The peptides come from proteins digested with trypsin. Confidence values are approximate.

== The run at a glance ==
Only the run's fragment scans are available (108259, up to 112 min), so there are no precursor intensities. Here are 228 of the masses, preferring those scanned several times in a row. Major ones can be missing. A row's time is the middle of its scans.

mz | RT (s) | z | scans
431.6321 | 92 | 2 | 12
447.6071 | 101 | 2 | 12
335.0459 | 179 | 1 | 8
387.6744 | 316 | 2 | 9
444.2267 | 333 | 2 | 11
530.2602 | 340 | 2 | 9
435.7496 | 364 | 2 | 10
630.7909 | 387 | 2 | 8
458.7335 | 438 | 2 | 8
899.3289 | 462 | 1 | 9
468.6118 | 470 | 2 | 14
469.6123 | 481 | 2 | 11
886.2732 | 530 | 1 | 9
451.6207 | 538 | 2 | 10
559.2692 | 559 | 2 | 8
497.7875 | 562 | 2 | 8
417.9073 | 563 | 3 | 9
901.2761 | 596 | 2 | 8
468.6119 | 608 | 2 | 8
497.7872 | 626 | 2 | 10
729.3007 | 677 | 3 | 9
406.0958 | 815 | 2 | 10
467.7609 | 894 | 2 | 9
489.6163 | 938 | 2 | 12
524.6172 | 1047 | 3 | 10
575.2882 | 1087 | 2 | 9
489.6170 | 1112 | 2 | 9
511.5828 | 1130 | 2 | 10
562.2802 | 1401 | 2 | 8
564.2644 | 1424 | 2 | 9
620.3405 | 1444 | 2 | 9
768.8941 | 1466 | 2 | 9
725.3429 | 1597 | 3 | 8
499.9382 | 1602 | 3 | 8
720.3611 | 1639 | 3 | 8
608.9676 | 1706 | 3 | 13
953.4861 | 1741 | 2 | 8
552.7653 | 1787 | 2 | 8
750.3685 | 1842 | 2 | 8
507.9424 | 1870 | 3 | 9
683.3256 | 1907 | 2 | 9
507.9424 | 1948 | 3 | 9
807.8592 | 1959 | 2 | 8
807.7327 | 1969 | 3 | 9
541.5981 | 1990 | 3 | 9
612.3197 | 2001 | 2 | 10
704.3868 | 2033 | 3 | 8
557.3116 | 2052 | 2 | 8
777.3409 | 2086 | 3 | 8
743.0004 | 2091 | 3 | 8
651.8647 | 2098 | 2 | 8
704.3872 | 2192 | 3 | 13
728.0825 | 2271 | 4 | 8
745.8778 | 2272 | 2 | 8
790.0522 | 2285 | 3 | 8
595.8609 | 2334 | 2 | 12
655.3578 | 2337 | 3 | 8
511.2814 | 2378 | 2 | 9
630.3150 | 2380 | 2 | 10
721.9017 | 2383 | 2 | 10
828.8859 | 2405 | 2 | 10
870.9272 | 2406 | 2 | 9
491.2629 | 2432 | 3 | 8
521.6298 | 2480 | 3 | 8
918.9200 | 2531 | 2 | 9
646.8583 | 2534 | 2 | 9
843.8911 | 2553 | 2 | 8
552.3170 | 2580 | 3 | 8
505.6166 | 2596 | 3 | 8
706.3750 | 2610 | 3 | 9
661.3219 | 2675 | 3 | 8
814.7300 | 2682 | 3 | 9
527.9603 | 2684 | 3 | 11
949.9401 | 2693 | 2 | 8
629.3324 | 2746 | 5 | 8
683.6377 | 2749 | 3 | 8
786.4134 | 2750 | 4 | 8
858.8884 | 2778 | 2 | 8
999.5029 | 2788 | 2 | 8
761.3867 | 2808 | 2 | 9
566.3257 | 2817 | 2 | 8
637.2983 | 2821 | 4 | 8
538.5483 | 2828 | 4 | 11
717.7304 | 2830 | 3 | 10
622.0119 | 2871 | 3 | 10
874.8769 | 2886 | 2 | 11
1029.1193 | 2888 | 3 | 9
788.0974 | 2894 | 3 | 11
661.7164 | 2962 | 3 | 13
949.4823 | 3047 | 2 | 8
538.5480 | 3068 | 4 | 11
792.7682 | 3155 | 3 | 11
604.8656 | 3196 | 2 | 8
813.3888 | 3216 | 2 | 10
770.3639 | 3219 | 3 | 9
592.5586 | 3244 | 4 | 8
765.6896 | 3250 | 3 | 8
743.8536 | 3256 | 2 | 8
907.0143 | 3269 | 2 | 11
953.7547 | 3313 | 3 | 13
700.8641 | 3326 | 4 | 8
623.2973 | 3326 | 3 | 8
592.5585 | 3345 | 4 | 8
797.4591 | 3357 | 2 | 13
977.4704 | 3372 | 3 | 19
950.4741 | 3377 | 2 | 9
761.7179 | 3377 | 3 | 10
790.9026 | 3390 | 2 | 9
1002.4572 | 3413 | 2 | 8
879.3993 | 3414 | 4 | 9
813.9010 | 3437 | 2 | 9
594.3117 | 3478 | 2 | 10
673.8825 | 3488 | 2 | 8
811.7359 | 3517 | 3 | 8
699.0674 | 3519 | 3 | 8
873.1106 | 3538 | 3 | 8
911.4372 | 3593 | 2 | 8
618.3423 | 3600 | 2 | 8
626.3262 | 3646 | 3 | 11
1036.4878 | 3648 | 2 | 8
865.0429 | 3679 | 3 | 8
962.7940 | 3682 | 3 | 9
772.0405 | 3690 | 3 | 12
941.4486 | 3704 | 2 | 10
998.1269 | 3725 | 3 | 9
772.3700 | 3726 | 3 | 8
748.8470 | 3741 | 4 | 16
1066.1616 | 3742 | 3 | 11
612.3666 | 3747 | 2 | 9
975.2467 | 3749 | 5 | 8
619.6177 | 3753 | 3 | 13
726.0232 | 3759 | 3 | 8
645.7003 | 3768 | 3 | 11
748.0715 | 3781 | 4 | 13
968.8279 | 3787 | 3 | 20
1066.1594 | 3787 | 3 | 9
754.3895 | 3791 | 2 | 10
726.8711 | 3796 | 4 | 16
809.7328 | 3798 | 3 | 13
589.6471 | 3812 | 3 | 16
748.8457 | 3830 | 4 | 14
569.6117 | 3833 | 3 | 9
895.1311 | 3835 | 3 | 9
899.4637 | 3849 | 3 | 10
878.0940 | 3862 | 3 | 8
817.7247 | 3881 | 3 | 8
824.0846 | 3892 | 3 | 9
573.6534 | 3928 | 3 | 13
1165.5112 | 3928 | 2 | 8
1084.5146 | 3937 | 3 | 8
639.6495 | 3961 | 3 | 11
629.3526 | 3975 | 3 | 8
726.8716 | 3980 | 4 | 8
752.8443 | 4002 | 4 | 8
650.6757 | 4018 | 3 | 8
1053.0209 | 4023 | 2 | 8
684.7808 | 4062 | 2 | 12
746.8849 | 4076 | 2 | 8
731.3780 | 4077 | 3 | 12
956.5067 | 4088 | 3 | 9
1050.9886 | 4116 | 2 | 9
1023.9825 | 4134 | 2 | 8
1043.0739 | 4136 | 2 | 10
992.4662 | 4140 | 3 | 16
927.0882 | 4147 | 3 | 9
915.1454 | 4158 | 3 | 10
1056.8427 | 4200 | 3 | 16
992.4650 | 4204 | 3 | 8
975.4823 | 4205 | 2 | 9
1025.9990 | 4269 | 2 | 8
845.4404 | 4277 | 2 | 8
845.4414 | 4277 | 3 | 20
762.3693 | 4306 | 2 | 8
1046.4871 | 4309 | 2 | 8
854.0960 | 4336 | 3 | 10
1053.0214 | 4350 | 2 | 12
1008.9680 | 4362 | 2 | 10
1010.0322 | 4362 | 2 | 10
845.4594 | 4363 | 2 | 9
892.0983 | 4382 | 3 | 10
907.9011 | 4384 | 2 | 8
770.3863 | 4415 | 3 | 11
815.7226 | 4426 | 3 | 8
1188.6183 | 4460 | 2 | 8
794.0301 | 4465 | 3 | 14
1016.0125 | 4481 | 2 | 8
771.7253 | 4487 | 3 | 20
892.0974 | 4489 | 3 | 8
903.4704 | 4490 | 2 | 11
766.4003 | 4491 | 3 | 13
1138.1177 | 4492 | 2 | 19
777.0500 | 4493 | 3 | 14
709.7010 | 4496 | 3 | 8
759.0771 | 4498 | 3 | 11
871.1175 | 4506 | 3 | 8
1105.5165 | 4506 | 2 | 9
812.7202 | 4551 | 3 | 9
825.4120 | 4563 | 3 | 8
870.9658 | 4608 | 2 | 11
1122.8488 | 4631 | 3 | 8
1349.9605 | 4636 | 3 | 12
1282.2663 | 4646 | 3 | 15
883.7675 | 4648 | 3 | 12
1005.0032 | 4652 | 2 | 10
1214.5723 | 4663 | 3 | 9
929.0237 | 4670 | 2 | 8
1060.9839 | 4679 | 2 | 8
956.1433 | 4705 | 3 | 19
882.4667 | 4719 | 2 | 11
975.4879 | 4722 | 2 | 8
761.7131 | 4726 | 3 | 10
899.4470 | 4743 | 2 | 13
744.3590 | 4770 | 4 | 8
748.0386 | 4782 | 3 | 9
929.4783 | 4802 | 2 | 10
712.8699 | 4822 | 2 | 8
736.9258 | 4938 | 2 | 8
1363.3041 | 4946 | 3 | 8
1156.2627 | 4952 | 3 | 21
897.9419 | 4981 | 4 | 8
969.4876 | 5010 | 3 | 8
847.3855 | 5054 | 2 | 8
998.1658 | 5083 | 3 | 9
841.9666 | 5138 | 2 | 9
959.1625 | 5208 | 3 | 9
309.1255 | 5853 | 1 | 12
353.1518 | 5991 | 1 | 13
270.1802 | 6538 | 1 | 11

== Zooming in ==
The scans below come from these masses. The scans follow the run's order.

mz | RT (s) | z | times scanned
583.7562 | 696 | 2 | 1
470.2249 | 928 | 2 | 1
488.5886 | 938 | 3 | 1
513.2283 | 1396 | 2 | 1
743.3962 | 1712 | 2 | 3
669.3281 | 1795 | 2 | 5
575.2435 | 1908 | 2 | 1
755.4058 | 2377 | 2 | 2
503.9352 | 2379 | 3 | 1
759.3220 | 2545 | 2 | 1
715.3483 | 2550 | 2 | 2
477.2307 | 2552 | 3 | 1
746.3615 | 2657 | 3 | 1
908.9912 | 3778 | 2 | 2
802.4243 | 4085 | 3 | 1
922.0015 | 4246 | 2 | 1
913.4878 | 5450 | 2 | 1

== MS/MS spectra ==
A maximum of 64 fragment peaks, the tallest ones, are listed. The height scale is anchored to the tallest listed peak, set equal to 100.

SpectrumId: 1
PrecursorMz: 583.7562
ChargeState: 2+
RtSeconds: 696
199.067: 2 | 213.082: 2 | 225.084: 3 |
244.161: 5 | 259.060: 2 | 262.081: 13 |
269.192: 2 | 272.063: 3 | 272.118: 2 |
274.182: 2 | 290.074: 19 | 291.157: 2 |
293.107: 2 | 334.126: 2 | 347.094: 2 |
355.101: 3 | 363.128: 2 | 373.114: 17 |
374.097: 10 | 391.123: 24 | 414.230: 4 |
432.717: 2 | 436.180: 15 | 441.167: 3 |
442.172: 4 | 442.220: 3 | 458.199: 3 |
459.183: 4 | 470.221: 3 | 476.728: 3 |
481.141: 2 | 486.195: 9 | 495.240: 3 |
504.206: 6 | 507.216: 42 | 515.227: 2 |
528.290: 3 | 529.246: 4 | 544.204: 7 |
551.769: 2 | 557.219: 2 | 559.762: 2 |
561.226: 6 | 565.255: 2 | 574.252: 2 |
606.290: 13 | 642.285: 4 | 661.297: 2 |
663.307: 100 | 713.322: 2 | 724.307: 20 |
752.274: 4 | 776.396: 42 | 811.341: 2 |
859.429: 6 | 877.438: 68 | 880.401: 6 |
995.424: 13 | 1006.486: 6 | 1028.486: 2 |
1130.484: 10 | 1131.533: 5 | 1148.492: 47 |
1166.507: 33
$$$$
Marked peaks: 436.180 is y_3 +C[+57.0215]EK, 507.216 is y_4 +A, 606.290 is y_5 +V, 663.307 is y_6 +G, 776.396 is y_7 +L, 877.438 is y_8 +T, 1006.486 is y_9 +E, 290.074 is b_2 +C[+57.0215]E, 391.123 is b_3 +T, 504.206 is b_4 +L, 561.226 is b_5 +G, 859.429 is y_8-H2O, 272.063 is b_2-H2O, 373.114 is b_3-H2O, 486.195 is b_4-H2O, 642.285 is b_6-H2O, 713.322 is b_7-H2O, 262.081 is a_2, 363.128 is a_3, 1166.507 is precursor
Best candidate: C[+57.0215]ETLGVAC[+57.0215]EK
Conf.: 0.99
Alternative assignments: none found

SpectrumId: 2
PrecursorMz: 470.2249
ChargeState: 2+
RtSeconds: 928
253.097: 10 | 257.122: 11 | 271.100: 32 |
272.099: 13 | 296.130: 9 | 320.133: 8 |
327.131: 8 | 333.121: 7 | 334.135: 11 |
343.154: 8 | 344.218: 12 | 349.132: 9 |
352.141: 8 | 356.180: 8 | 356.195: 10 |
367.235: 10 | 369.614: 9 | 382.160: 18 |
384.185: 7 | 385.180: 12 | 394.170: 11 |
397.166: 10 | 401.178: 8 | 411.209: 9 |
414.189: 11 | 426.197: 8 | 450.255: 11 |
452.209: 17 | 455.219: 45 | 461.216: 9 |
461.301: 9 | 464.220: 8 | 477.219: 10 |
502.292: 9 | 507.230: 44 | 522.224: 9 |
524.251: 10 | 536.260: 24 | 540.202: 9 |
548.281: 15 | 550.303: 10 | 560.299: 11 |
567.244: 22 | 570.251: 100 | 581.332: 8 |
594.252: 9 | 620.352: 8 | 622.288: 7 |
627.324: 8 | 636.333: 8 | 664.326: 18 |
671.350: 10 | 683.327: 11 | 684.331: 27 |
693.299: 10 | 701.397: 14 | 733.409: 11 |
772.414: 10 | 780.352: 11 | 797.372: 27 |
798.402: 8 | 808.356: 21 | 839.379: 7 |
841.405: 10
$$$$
Marked peaks: 271.100 is y_2 +HD, 384.185 is y_3 +I, 455.219 is y_4 +A, 570.251 is y_5 +D, 683.327 is y_6 +L, 797.372 is y_7 +N, 257.122 is b_3 +AAN, 253.097 is y_2-H2O, 780.352 is y_7-NH3, 426.197 is y_8-NH3++, 461.216 is precursor-H2O++
Best candidate: AANLDAIHD
Conf.: 0.99
Alternative assignments: none found

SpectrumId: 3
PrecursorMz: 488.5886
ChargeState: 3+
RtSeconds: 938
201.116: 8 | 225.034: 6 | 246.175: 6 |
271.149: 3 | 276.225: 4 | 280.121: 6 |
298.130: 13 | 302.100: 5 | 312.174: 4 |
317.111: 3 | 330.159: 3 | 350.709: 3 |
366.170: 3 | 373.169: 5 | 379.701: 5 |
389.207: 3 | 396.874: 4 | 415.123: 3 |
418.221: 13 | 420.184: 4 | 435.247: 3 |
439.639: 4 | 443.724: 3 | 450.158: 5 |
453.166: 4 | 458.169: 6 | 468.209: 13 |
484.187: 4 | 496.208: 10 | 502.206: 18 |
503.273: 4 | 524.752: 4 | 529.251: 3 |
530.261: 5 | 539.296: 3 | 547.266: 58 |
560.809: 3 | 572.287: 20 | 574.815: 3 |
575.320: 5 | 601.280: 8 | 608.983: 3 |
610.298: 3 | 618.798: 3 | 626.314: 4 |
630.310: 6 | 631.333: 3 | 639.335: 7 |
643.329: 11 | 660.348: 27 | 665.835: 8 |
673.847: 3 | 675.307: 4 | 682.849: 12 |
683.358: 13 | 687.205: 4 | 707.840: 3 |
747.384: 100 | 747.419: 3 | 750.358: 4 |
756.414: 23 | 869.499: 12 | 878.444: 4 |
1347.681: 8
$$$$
Marked peaks: 312.174 is y_2 +HR, 572.287 is y_4 +PY, 643.329 is y_5 +A, 756.414 is y_6 +I, 869.499 is y_7 +I, 435.247 is y_7++, 539.296 is y_9++ +AH, 574.815 is y_10++ +A, 639.335 is y_11++ +E, 682.849 is y_12++ +S, 1347.681 is y_12-NH3, 673.847 is y_12-H2O++
Best candidate: VSEAAHIIAPYHR
Conf.: 0.99
Alternative assignments: none found

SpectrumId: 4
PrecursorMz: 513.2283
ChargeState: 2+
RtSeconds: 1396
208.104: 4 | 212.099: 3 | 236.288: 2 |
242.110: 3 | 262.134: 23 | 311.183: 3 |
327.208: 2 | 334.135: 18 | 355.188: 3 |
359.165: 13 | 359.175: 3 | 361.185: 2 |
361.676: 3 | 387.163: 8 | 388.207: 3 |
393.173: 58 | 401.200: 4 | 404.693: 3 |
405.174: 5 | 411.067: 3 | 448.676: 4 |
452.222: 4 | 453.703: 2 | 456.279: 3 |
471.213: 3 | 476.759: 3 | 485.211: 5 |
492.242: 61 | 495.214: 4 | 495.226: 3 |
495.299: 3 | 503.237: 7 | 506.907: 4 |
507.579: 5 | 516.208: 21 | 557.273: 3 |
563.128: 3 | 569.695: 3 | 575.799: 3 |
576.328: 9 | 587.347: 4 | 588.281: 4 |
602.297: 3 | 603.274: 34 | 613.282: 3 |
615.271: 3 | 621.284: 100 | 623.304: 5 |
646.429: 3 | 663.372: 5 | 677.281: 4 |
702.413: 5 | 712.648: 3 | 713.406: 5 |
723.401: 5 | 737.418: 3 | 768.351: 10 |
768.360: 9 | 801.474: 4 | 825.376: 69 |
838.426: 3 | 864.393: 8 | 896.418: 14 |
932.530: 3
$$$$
Marked peaks: 262.134 is y_2 +DK, 393.173 is y_3 +M, 492.242 is y_4 +V, 621.284 is y_5 +E, 768.360 is y_6 +F, 825.376 is y_7 +G, 896.418 is y_8 +A, 405.174 is b_4, 603.274 is y_5-H2O, 387.163 is b_4-H2O, 516.208 is b_5-H2O, 615.271 is b_6-H2O, 334.135 is GFE internal
Best candidate: EAGFEVMDK
Conf.: 0.98
Alternative assignments: none found

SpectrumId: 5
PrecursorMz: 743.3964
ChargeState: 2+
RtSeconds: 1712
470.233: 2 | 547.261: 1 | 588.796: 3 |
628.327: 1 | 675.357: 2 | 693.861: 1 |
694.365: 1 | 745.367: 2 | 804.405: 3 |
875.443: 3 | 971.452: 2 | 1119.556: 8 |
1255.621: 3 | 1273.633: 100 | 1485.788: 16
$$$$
Marked peaks: 547.261 is y_5, 675.357 is y_6 +K, 804.405 is y_7 +E, 875.443 is y_8 +A, 1119.556 is y_10 +PF, 588.796 is y_11++ +G, 1273.633 is y_12 +P, 693.861 is y_13++ +I, 1255.621 is y_12-H2O, 1485.788 is precursor, 470.233 is PGPFA internal, 694.365 is y_13++ 13C
Best candidate: VIPGPFAEKEDVGK
Conf.: 0.99
Alternative assignments: none found

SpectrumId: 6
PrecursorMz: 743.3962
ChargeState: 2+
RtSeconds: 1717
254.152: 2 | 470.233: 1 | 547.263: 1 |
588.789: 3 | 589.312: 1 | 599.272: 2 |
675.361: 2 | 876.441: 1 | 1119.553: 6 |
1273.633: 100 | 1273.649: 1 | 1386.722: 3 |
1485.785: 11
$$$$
Same precursor as scan 5 and at about the same time. Recurring here: that scan's y_5, y_6, y_10, y_11++ and y_12.
Marked peaks: 547.263 is y_5, 675.361 is y_6 +K, 1119.553 is y_10, 588.789 is y_11++ +G, 1273.649 is y_12 +P, 1386.722 is y_13 +I, 1485.785 is precursor
Best candidate: VIPGPFAEKEDVGK
Conf.: 0.90
Alternative assignments: none found

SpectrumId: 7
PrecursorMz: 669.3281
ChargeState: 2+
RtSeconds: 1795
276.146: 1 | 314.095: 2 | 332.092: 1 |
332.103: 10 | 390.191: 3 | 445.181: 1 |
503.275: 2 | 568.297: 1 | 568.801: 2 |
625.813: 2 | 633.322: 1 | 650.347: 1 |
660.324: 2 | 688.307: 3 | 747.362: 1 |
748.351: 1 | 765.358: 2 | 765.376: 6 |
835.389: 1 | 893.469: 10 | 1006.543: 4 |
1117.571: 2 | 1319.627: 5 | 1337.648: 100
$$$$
Marked peaks: 390.191 is y_3 +NEK, 503.275 is y_4 +I, 650.347 is y_5 +F, 765.376 is y_6 +D, 893.469 is y_7 +K, 1006.543 is y_8 +I, 568.297 is y_9++ +E, 625.813 is y_10++ +D, 332.103 is b_3 +SDE, 445.181 is b_4 +I, 688.307 is b_6 +KD, 835.389 is b_7 +F, 633.322 is y_5-NH3, 747.362 is y_6-H2O, 748.351 is y_6-NH3, 1117.571 is y_9-H2O, 314.095 is b_3-H2O, 660.324 is precursor-H2O++, 1337.648 is precursor
Best candidate: SDEIKDFINEK
Conf.: 0.99
Alternative assignments: none found

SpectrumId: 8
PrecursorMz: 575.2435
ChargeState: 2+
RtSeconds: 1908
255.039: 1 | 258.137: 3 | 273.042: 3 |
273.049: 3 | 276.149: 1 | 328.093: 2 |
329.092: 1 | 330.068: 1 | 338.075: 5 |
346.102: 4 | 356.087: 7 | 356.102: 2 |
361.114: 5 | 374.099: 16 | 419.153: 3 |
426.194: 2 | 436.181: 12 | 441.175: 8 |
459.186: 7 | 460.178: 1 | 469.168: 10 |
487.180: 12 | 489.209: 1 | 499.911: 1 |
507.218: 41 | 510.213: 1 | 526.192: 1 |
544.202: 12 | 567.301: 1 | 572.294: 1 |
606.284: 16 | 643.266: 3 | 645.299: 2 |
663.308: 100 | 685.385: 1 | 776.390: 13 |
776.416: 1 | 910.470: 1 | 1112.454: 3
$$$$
Against scan 1, this peptide measures about 17.03 Da lighter. Shared peaks include that scan's y_3, y_4, y_5, y_6 and y_7. Moved by the same mass: scan 1's b_2 to 273.049, b_3 to 374.099, b_4 to 487.180, b_5 to 544.202.
Marked peaks: 276.149 is y_2 +EK, 436.181 is y_3 +C[+57.0215], 507.218 is y_4 +A, 606.284 is y_5 +V, 663.308 is y_6 +G, 776.390 is y_7 +L, 273.049 is b_2 +C[+39.9949]E, 374.099 is b_3 +T, 487.180 is b_4 +L, 544.202 is b_5 +G, 643.266 is b_6 +V, 419.153 is y_3-NH3, 489.209 is y_4-H2O, 645.299 is y_6-H2O, 255.039 is b_2-H2O, 356.087 is b_3-H2O, 469.168 is b_4-H2O, 526.192 is b_5-H2O, 346.102 is a_3, 459.186 is a_4, 361.114 is AC[+57.0215]E internal, 460.178 is VAC[+57.0215]E internal
Best candidate: C[+39.9949]ETLGVAC[+57.0215]EK
Conf.: 0.75
Alternative assignments: none found

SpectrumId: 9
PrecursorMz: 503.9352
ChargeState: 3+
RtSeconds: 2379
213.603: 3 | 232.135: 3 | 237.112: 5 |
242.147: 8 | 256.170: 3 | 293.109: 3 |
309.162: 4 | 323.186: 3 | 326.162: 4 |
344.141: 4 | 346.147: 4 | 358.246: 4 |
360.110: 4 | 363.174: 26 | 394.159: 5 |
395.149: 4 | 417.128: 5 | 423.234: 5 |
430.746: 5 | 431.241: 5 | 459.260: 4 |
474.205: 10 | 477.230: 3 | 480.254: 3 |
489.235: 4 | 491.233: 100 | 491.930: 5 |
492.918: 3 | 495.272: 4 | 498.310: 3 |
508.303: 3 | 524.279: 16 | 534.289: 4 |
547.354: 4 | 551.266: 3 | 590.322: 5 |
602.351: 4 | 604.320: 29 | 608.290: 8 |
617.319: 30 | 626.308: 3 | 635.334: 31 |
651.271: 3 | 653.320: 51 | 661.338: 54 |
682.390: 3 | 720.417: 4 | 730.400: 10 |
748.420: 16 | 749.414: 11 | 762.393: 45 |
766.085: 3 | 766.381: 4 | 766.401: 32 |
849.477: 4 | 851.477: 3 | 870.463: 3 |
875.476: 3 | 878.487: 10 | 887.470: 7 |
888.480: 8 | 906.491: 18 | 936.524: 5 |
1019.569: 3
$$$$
Marked peaks: 232.135 is y_2 +GR, 363.174 is y_3 +M, 491.233 is y_4 +Q, 604.320 is y_5 +I, 661.338 is y_6 +G, 762.393 is y_7 +T, 875.476 is y_8 +L, 534.289 is b_4, 635.334 is b_5 +T, 748.420 is b_6 +L, 849.477 is b_7 +T, 906.491 is b_8 +G, 1019.569 is b_9 +I, 346.147 is y_3-NH3, 474.205 is y_4-NH3, 480.254 is y_9-NH3++, 626.308 is y_11-NH3++, 617.319 is b_5-H2O, 309.162 is b_5-H2O++, 730.400 is b_6-H2O, 888.480 is b_8-H2O, 878.487 is a_8, 293.109 is YE internal, 394.159 is YET internal
Best candidate: KLYETLTGIQMGR
Conf.: 0.99
Alternative assignments: none found
Probable second peptide in the scan: AGLLETTFR (2+, m/z 504.27): 242.147 is b_3, 423.234 is y_3, 524.279 is y_4, 653.320 is y_5, 766.401 is y_6

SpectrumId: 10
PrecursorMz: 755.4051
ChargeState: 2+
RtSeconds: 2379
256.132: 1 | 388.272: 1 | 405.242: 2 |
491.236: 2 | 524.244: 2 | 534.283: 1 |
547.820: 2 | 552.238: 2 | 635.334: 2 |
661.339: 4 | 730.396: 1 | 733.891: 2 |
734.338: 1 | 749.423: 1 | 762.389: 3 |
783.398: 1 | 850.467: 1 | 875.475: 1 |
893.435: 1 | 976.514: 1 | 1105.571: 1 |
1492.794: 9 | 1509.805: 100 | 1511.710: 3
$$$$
Same neutral mass as scan 9, in a different charge state and at about the same time. The peaks in common include that scan's b_4, b_5, y_4, y_6, y_7 and y_8.
Marked peaks: 491.236 is y_4, 661.339 is y_6 +GI, 762.389 is y_7 +T, 875.475 is y_8 +L, 976.514 is y_9 +T, 1105.571 is y_10 +E, 405.242 is b_3 +KLY, 534.283 is b_4 +E, 635.334 is b_5 +T, 730.396 is b_6-H2O, 1509.805 is precursor
Best candidate: KLYETLTGIQMGR
Conf.: 0.90
Alternative assignments: none found

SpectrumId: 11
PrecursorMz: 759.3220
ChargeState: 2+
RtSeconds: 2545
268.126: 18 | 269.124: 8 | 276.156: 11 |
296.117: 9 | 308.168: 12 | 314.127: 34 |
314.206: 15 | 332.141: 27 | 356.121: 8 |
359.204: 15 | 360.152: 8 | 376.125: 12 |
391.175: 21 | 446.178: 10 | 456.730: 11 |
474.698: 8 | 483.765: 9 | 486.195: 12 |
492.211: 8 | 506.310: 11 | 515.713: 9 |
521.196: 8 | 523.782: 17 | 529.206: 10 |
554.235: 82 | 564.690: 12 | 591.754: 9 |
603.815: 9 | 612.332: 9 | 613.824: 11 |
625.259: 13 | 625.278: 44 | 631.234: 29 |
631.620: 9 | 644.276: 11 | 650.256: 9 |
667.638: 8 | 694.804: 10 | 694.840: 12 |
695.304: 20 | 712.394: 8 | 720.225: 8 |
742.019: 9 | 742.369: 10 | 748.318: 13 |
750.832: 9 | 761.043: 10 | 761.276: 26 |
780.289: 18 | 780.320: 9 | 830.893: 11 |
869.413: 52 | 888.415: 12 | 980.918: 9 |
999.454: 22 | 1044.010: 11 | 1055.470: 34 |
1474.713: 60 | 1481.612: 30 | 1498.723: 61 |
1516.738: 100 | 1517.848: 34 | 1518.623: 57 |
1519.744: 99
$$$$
Marked peaks: 276.156 is y_2 +EK, 391.175 is y_3 +D, 554.235 is y_4 +Y, 625.278 is y_5 +A, 869.413 is y_7 +ML, 1055.470 is y_9 +GE, 644.276 is y_11++ +TM, 694.804 is y_12++ +T, 332.141 is b_3 +ETT, 780.289 is b_7, 314.127 is b_3-H2O, 631.234 is b_6-H2O
Best candidate: ETTMGEMLAYDEK
Conf.: 0.99
Alternative assignments: none found

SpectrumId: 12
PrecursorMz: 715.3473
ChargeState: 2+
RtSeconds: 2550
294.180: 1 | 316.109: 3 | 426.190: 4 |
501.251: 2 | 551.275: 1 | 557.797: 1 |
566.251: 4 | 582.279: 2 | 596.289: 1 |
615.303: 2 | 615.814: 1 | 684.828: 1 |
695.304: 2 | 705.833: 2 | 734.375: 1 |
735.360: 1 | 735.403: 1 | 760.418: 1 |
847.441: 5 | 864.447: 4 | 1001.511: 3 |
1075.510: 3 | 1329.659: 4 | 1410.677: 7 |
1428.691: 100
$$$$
Marked peaks: 294.180 is y_2 +FK, 551.275 is y_4 +EQ, 735.403 is y_6 +LA, 864.447 is y_7 +E, 1001.511 is y_8 +H, 501.251 is y_8++, 557.797 is y_9++ +L, 615.303 is y_10++ +D, 316.109 is b_3 +AED, 566.251 is b_5 +LH, 695.304 is b_6 +E
Best candidate: AEDLHELAEQFK
Conf.: 0.99
Alternative assignments: none found

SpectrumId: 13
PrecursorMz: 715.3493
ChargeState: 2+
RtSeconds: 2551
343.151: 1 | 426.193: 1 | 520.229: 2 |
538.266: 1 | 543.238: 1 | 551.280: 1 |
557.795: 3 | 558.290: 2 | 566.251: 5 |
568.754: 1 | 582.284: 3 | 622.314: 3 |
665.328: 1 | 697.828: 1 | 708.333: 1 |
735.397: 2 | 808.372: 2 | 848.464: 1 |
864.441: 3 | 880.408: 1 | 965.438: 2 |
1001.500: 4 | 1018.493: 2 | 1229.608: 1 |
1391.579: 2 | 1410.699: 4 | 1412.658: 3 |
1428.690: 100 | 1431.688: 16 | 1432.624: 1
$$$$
The same precursor as scan 12 and at about the same time. Recurring here: that scan's b_5, y_4, y_6, y_7, y_8 and y_9++.
Marked peaks: 551.280 is y_4, 622.314 is y_5 +A, 735.397 is y_6 +L, 864.441 is y_7 +E, 1001.500 is y_8 +H, 557.795 is y_9++ +L, 1229.608 is y_10 +D, 566.251 is b_5, 808.372 is b_7 +EL, 568.754 is b_10++ +AEQ
Best candidate: AEDLHELAEQFK
Conf.: 0.99
Alternative assignments: none found

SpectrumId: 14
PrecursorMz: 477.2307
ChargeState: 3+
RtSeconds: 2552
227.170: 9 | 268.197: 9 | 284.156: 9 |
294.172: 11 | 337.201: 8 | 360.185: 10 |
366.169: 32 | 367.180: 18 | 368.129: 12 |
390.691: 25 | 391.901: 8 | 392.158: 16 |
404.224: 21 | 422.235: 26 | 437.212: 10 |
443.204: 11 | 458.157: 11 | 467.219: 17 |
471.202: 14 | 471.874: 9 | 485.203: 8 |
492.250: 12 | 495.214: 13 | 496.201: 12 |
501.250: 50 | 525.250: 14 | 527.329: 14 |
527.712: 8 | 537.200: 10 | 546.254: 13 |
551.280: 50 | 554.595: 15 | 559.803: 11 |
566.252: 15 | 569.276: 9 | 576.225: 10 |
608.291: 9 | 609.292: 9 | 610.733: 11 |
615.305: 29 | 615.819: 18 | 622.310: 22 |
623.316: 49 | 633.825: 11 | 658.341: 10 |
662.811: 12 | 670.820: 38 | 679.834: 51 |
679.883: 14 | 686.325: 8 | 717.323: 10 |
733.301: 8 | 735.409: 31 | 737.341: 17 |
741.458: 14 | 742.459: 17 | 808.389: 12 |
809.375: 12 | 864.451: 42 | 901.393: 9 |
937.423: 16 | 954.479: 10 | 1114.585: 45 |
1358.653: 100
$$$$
The same neutral mass as scan 12, in a different charge state and at about the same time. Shared peaks include scan 12's b_5, y_4, y_6, y_7, y_8++ and y_10++.
Marked peaks: 422.235 is y_3 +QFK, 551.280 is y_4 +E, 622.310 is y_5 +A, 735.409 is y_6 +L, 864.451 is y_7 +E, 501.250 is y_8++ +H, 1114.585 is y_9 +L, 615.305 is y_10++ +D, 1358.653 is y_11 +E, 679.834 is y_11++, 566.252 is b_5, 808.389 is b_7 +EL, 404.224 is y_3-H2O, 492.250 is y_8-H2O++, 670.820 is y_11-H2O++, 495.214 is EDLH internal
Best candidate: AEDLHELAEQFK
Conf.: 0.99
Alternative assignments: none found

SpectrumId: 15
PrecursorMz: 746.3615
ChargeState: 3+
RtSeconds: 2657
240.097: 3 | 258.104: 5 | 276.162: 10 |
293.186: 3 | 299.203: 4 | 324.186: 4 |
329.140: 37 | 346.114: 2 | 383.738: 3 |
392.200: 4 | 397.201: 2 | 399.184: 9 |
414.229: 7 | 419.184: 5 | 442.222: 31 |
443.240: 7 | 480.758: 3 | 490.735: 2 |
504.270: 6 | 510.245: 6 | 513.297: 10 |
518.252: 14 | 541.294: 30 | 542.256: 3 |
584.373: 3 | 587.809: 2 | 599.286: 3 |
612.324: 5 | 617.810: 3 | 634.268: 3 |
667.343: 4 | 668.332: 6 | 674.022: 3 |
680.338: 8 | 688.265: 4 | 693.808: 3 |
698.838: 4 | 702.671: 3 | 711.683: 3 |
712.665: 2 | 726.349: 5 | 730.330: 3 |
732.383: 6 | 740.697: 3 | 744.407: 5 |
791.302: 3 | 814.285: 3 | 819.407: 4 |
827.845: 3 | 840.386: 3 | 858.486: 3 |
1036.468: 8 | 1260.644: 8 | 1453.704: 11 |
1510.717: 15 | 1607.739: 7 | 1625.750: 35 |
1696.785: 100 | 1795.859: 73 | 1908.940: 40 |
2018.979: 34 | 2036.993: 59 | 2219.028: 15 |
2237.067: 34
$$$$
Marked peaks: 276.162 is y_2 +TR, 504.270 is y_4 +ID, 667.343 is y_5 +Y, 698.838 is y_12++, 1453.704 is y_13 +G, 1510.717 is y_14 +G, 1625.750 is y_15 +D, 1696.785 is y_16 +A, 1795.859 is y_17 +V, 1908.940 is y_18 +L, 2036.993 is y_19 +Q, 329.140 is b_3 +AEQ, 442.222 is b_4 +L, 541.294 is b_5 +V, 612.324 is b_6 +A, 693.808 is b_14++, 1607.739 is y_15-H2O, 840.386 is y_16-NH3++, 2018.979 is y_19-H2O, 414.229 is a_4, 513.297 is a_5, 740.697 is precursor-NH3+++, 2237.067 is precursor, 240.097 is EQ-H2O internal, 258.104 is EQ internal
Best candidate: AEQLVADGGYGHTSALYIDTR
Conf.: 0.99
Alternative assignments: none found

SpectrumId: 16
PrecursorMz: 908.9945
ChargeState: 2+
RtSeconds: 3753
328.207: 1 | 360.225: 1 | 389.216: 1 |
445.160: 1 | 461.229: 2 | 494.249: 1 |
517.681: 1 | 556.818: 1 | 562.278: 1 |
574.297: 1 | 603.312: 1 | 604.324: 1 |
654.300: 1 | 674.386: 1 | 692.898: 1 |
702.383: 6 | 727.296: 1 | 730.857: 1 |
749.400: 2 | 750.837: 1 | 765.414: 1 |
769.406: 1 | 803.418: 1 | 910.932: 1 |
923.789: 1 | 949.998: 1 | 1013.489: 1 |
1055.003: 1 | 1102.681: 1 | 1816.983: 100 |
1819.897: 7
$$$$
Marked peaks: 461.229 is y_4, 562.278 is y_5 +T, 803.418 is y_8 +GAI, 702.383 is b_7, 1816.983 is precursor
Best candidate: [-17.0265]-QLAGIHVLQAGAITQGEK
Conf.: 0.60
Alternative assignments: none found

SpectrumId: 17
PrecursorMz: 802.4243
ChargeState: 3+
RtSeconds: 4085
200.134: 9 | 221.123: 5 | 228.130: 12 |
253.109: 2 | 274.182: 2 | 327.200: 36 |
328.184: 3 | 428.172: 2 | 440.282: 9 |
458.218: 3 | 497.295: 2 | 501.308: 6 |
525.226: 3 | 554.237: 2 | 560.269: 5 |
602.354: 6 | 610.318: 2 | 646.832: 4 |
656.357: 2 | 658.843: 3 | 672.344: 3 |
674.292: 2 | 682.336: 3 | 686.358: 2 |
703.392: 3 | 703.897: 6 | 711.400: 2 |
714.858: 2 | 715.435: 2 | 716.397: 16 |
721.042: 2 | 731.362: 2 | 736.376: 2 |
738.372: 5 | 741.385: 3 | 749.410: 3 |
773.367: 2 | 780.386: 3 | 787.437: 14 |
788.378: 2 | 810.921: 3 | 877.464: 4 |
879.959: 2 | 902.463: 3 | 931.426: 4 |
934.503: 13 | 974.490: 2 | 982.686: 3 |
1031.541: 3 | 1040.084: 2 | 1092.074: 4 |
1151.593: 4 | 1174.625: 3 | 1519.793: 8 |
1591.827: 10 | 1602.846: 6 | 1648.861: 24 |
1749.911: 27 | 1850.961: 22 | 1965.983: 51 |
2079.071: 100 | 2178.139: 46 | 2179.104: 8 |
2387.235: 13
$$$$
Marked peaks: 274.182 is y_2 +VR, 501.308 is y_4 +VQ, 602.354 is y_5 +T, 716.397 is y_6 +N, 787.437 is y_7 +A, 934.503 is y_8 +F, 703.392 is y_12++, 1591.827 is y_14 +AD, 1648.861 is y_15 +G, 1749.911 is y_16 +T, 1850.961 is y_17 +T, 1965.983 is y_18 +D, 2079.071 is y_19 +L, 2178.139 is y_20 +V, 228.130 is b_2 +NL, 327.200 is b_3 +V, 440.282 is b_4 +L, 656.357 is b_6 +DT, 736.376 is b_14++, 902.463 is b_17++ +FAN, 974.490 is y_18-H2O++, 1031.541 is y_19-NH3++, 200.134 is a_2, 328.184 is VLD internal
Best candidate: NLVLDTTGADIKETFANTVQVR
Conf.: 0.99
Alternative assignments: none found

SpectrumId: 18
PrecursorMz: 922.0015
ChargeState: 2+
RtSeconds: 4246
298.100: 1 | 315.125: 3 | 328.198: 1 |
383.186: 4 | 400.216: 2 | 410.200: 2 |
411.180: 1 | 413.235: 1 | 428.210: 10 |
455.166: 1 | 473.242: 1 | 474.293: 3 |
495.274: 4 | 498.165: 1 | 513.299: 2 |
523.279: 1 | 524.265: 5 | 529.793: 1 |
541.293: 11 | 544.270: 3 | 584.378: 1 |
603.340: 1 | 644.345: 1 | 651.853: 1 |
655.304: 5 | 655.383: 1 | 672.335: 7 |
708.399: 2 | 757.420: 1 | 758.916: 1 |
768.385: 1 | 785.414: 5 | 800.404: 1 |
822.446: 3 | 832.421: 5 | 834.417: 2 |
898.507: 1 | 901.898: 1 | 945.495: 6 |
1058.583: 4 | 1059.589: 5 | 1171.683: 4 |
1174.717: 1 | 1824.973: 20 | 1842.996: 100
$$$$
Marked peaks: 474.293 is y_4, 603.340 is y_5 +E, 832.421 is y_7 +ND, 945.495 is y_8 +I, 473.242 is y_8++, 1058.583 is y_9 +L, 529.793 is y_9++, 1171.683 is y_10 +I, 651.853 is y_11++ +M, 708.399 is y_12++ +I, 822.446 is y_14++ +DI, 315.125 is b_3 +QAD, 428.210 is b_4 +I, 541.293 is b_5 +I, 672.335 is b_6 +M, 785.414 is b_7 +I, 898.507 is b_8 +L, 328.198 is y_3-H2O, 298.100 is b_3-NH3, 410.200 is b_4-H2O, 411.180 is b_4-NH3, 523.279 is b_5-H2O, 524.265 is b_5-NH3, 655.304 is b_6-NH3, 768.385 is b_7-NH3, 400.216 is a_4, 513.299 is a_5, 644.345 is a_6, 757.420 is a_7, 1842.996 is precursor, 413.235 is ADII internal, 1059.589 is y_9 13C
Best candidate: QADIIMILINDEKQAK
Conf.: 0.99
Alternative assignments: none found

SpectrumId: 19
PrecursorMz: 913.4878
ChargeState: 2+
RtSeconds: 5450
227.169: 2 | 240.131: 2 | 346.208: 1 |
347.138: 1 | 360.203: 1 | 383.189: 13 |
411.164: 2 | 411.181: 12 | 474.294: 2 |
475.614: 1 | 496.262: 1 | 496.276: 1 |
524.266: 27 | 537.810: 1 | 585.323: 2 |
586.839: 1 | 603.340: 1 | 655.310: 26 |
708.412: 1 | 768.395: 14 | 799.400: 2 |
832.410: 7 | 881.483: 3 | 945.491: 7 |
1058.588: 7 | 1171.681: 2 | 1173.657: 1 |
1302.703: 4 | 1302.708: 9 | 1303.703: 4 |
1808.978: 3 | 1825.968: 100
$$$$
Compared with scan 18, this peptide measures about 17.03 Da lighter. Recurring here: that scan's y_4, y_5, y_7, y_8, y_9, y_10 and y_12++. Shifted by that mass: that scan's b_4 to 411.181, b_5 to 524.266, b_6 to 655.310, b_7 to 768.395, b_8 to 881.483.
Marked peaks: 346.208 is y_3 +QAK, 474.294 is y_4 +K, 603.340 is y_5 +E, 832.410 is y_7 +ND, 945.491 is y_8 +I, 1058.588 is y_9 +L, 1171.681 is y_10 +I, 1302.708 is y_11 +M, 708.412 is y_12++ +I, 411.181 is b_4, 524.266 is b_5 +I, 655.310 is b_6 +M, 768.395 is b_7 +I, 881.483 is b_8 +L, 383.189 is a_4, 496.276 is a_5, 1825.968 is precursor, 1303.703 is y_11 13C
Best candidate: [-17.0265]-QADIIMILINDEKQAK
Conf.: 0.99
Alternative assignments: none found

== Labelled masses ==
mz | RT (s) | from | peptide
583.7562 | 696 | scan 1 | C[+57.0215]ETLGVAC[+57.0215]EK
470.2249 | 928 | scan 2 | AANLDAIHD
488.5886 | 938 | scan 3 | VSEAAHIIAPYHR
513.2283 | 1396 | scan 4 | EAGFEVMDK
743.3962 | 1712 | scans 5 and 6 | VIPGPFAEKEDVGK
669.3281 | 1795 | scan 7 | SDEIKDFINEK
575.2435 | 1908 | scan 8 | C[+39.9949]ETLGVAC[+57.0215]EK (uncertain)
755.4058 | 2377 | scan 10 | KLYETLTGIQMGR
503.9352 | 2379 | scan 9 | KLYETLTGIQMGR
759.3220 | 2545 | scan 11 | ETTMGEMLAYDEK
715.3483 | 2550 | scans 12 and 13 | AEDLHELAEQFK
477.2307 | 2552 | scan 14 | AEDLHELAEQFK
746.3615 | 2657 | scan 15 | AEQLVADGGYGHTSALYIDTR
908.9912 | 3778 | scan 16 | [-17.0265]-QLAGIHVLQAGAITQGEK (uncertain)
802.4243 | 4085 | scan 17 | NLVLDTTGADIKETFANTVQVR
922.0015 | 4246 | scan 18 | QADIIMILINDEKQAK
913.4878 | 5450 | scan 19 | [-17.0265]-QADIIMILINDEKQAK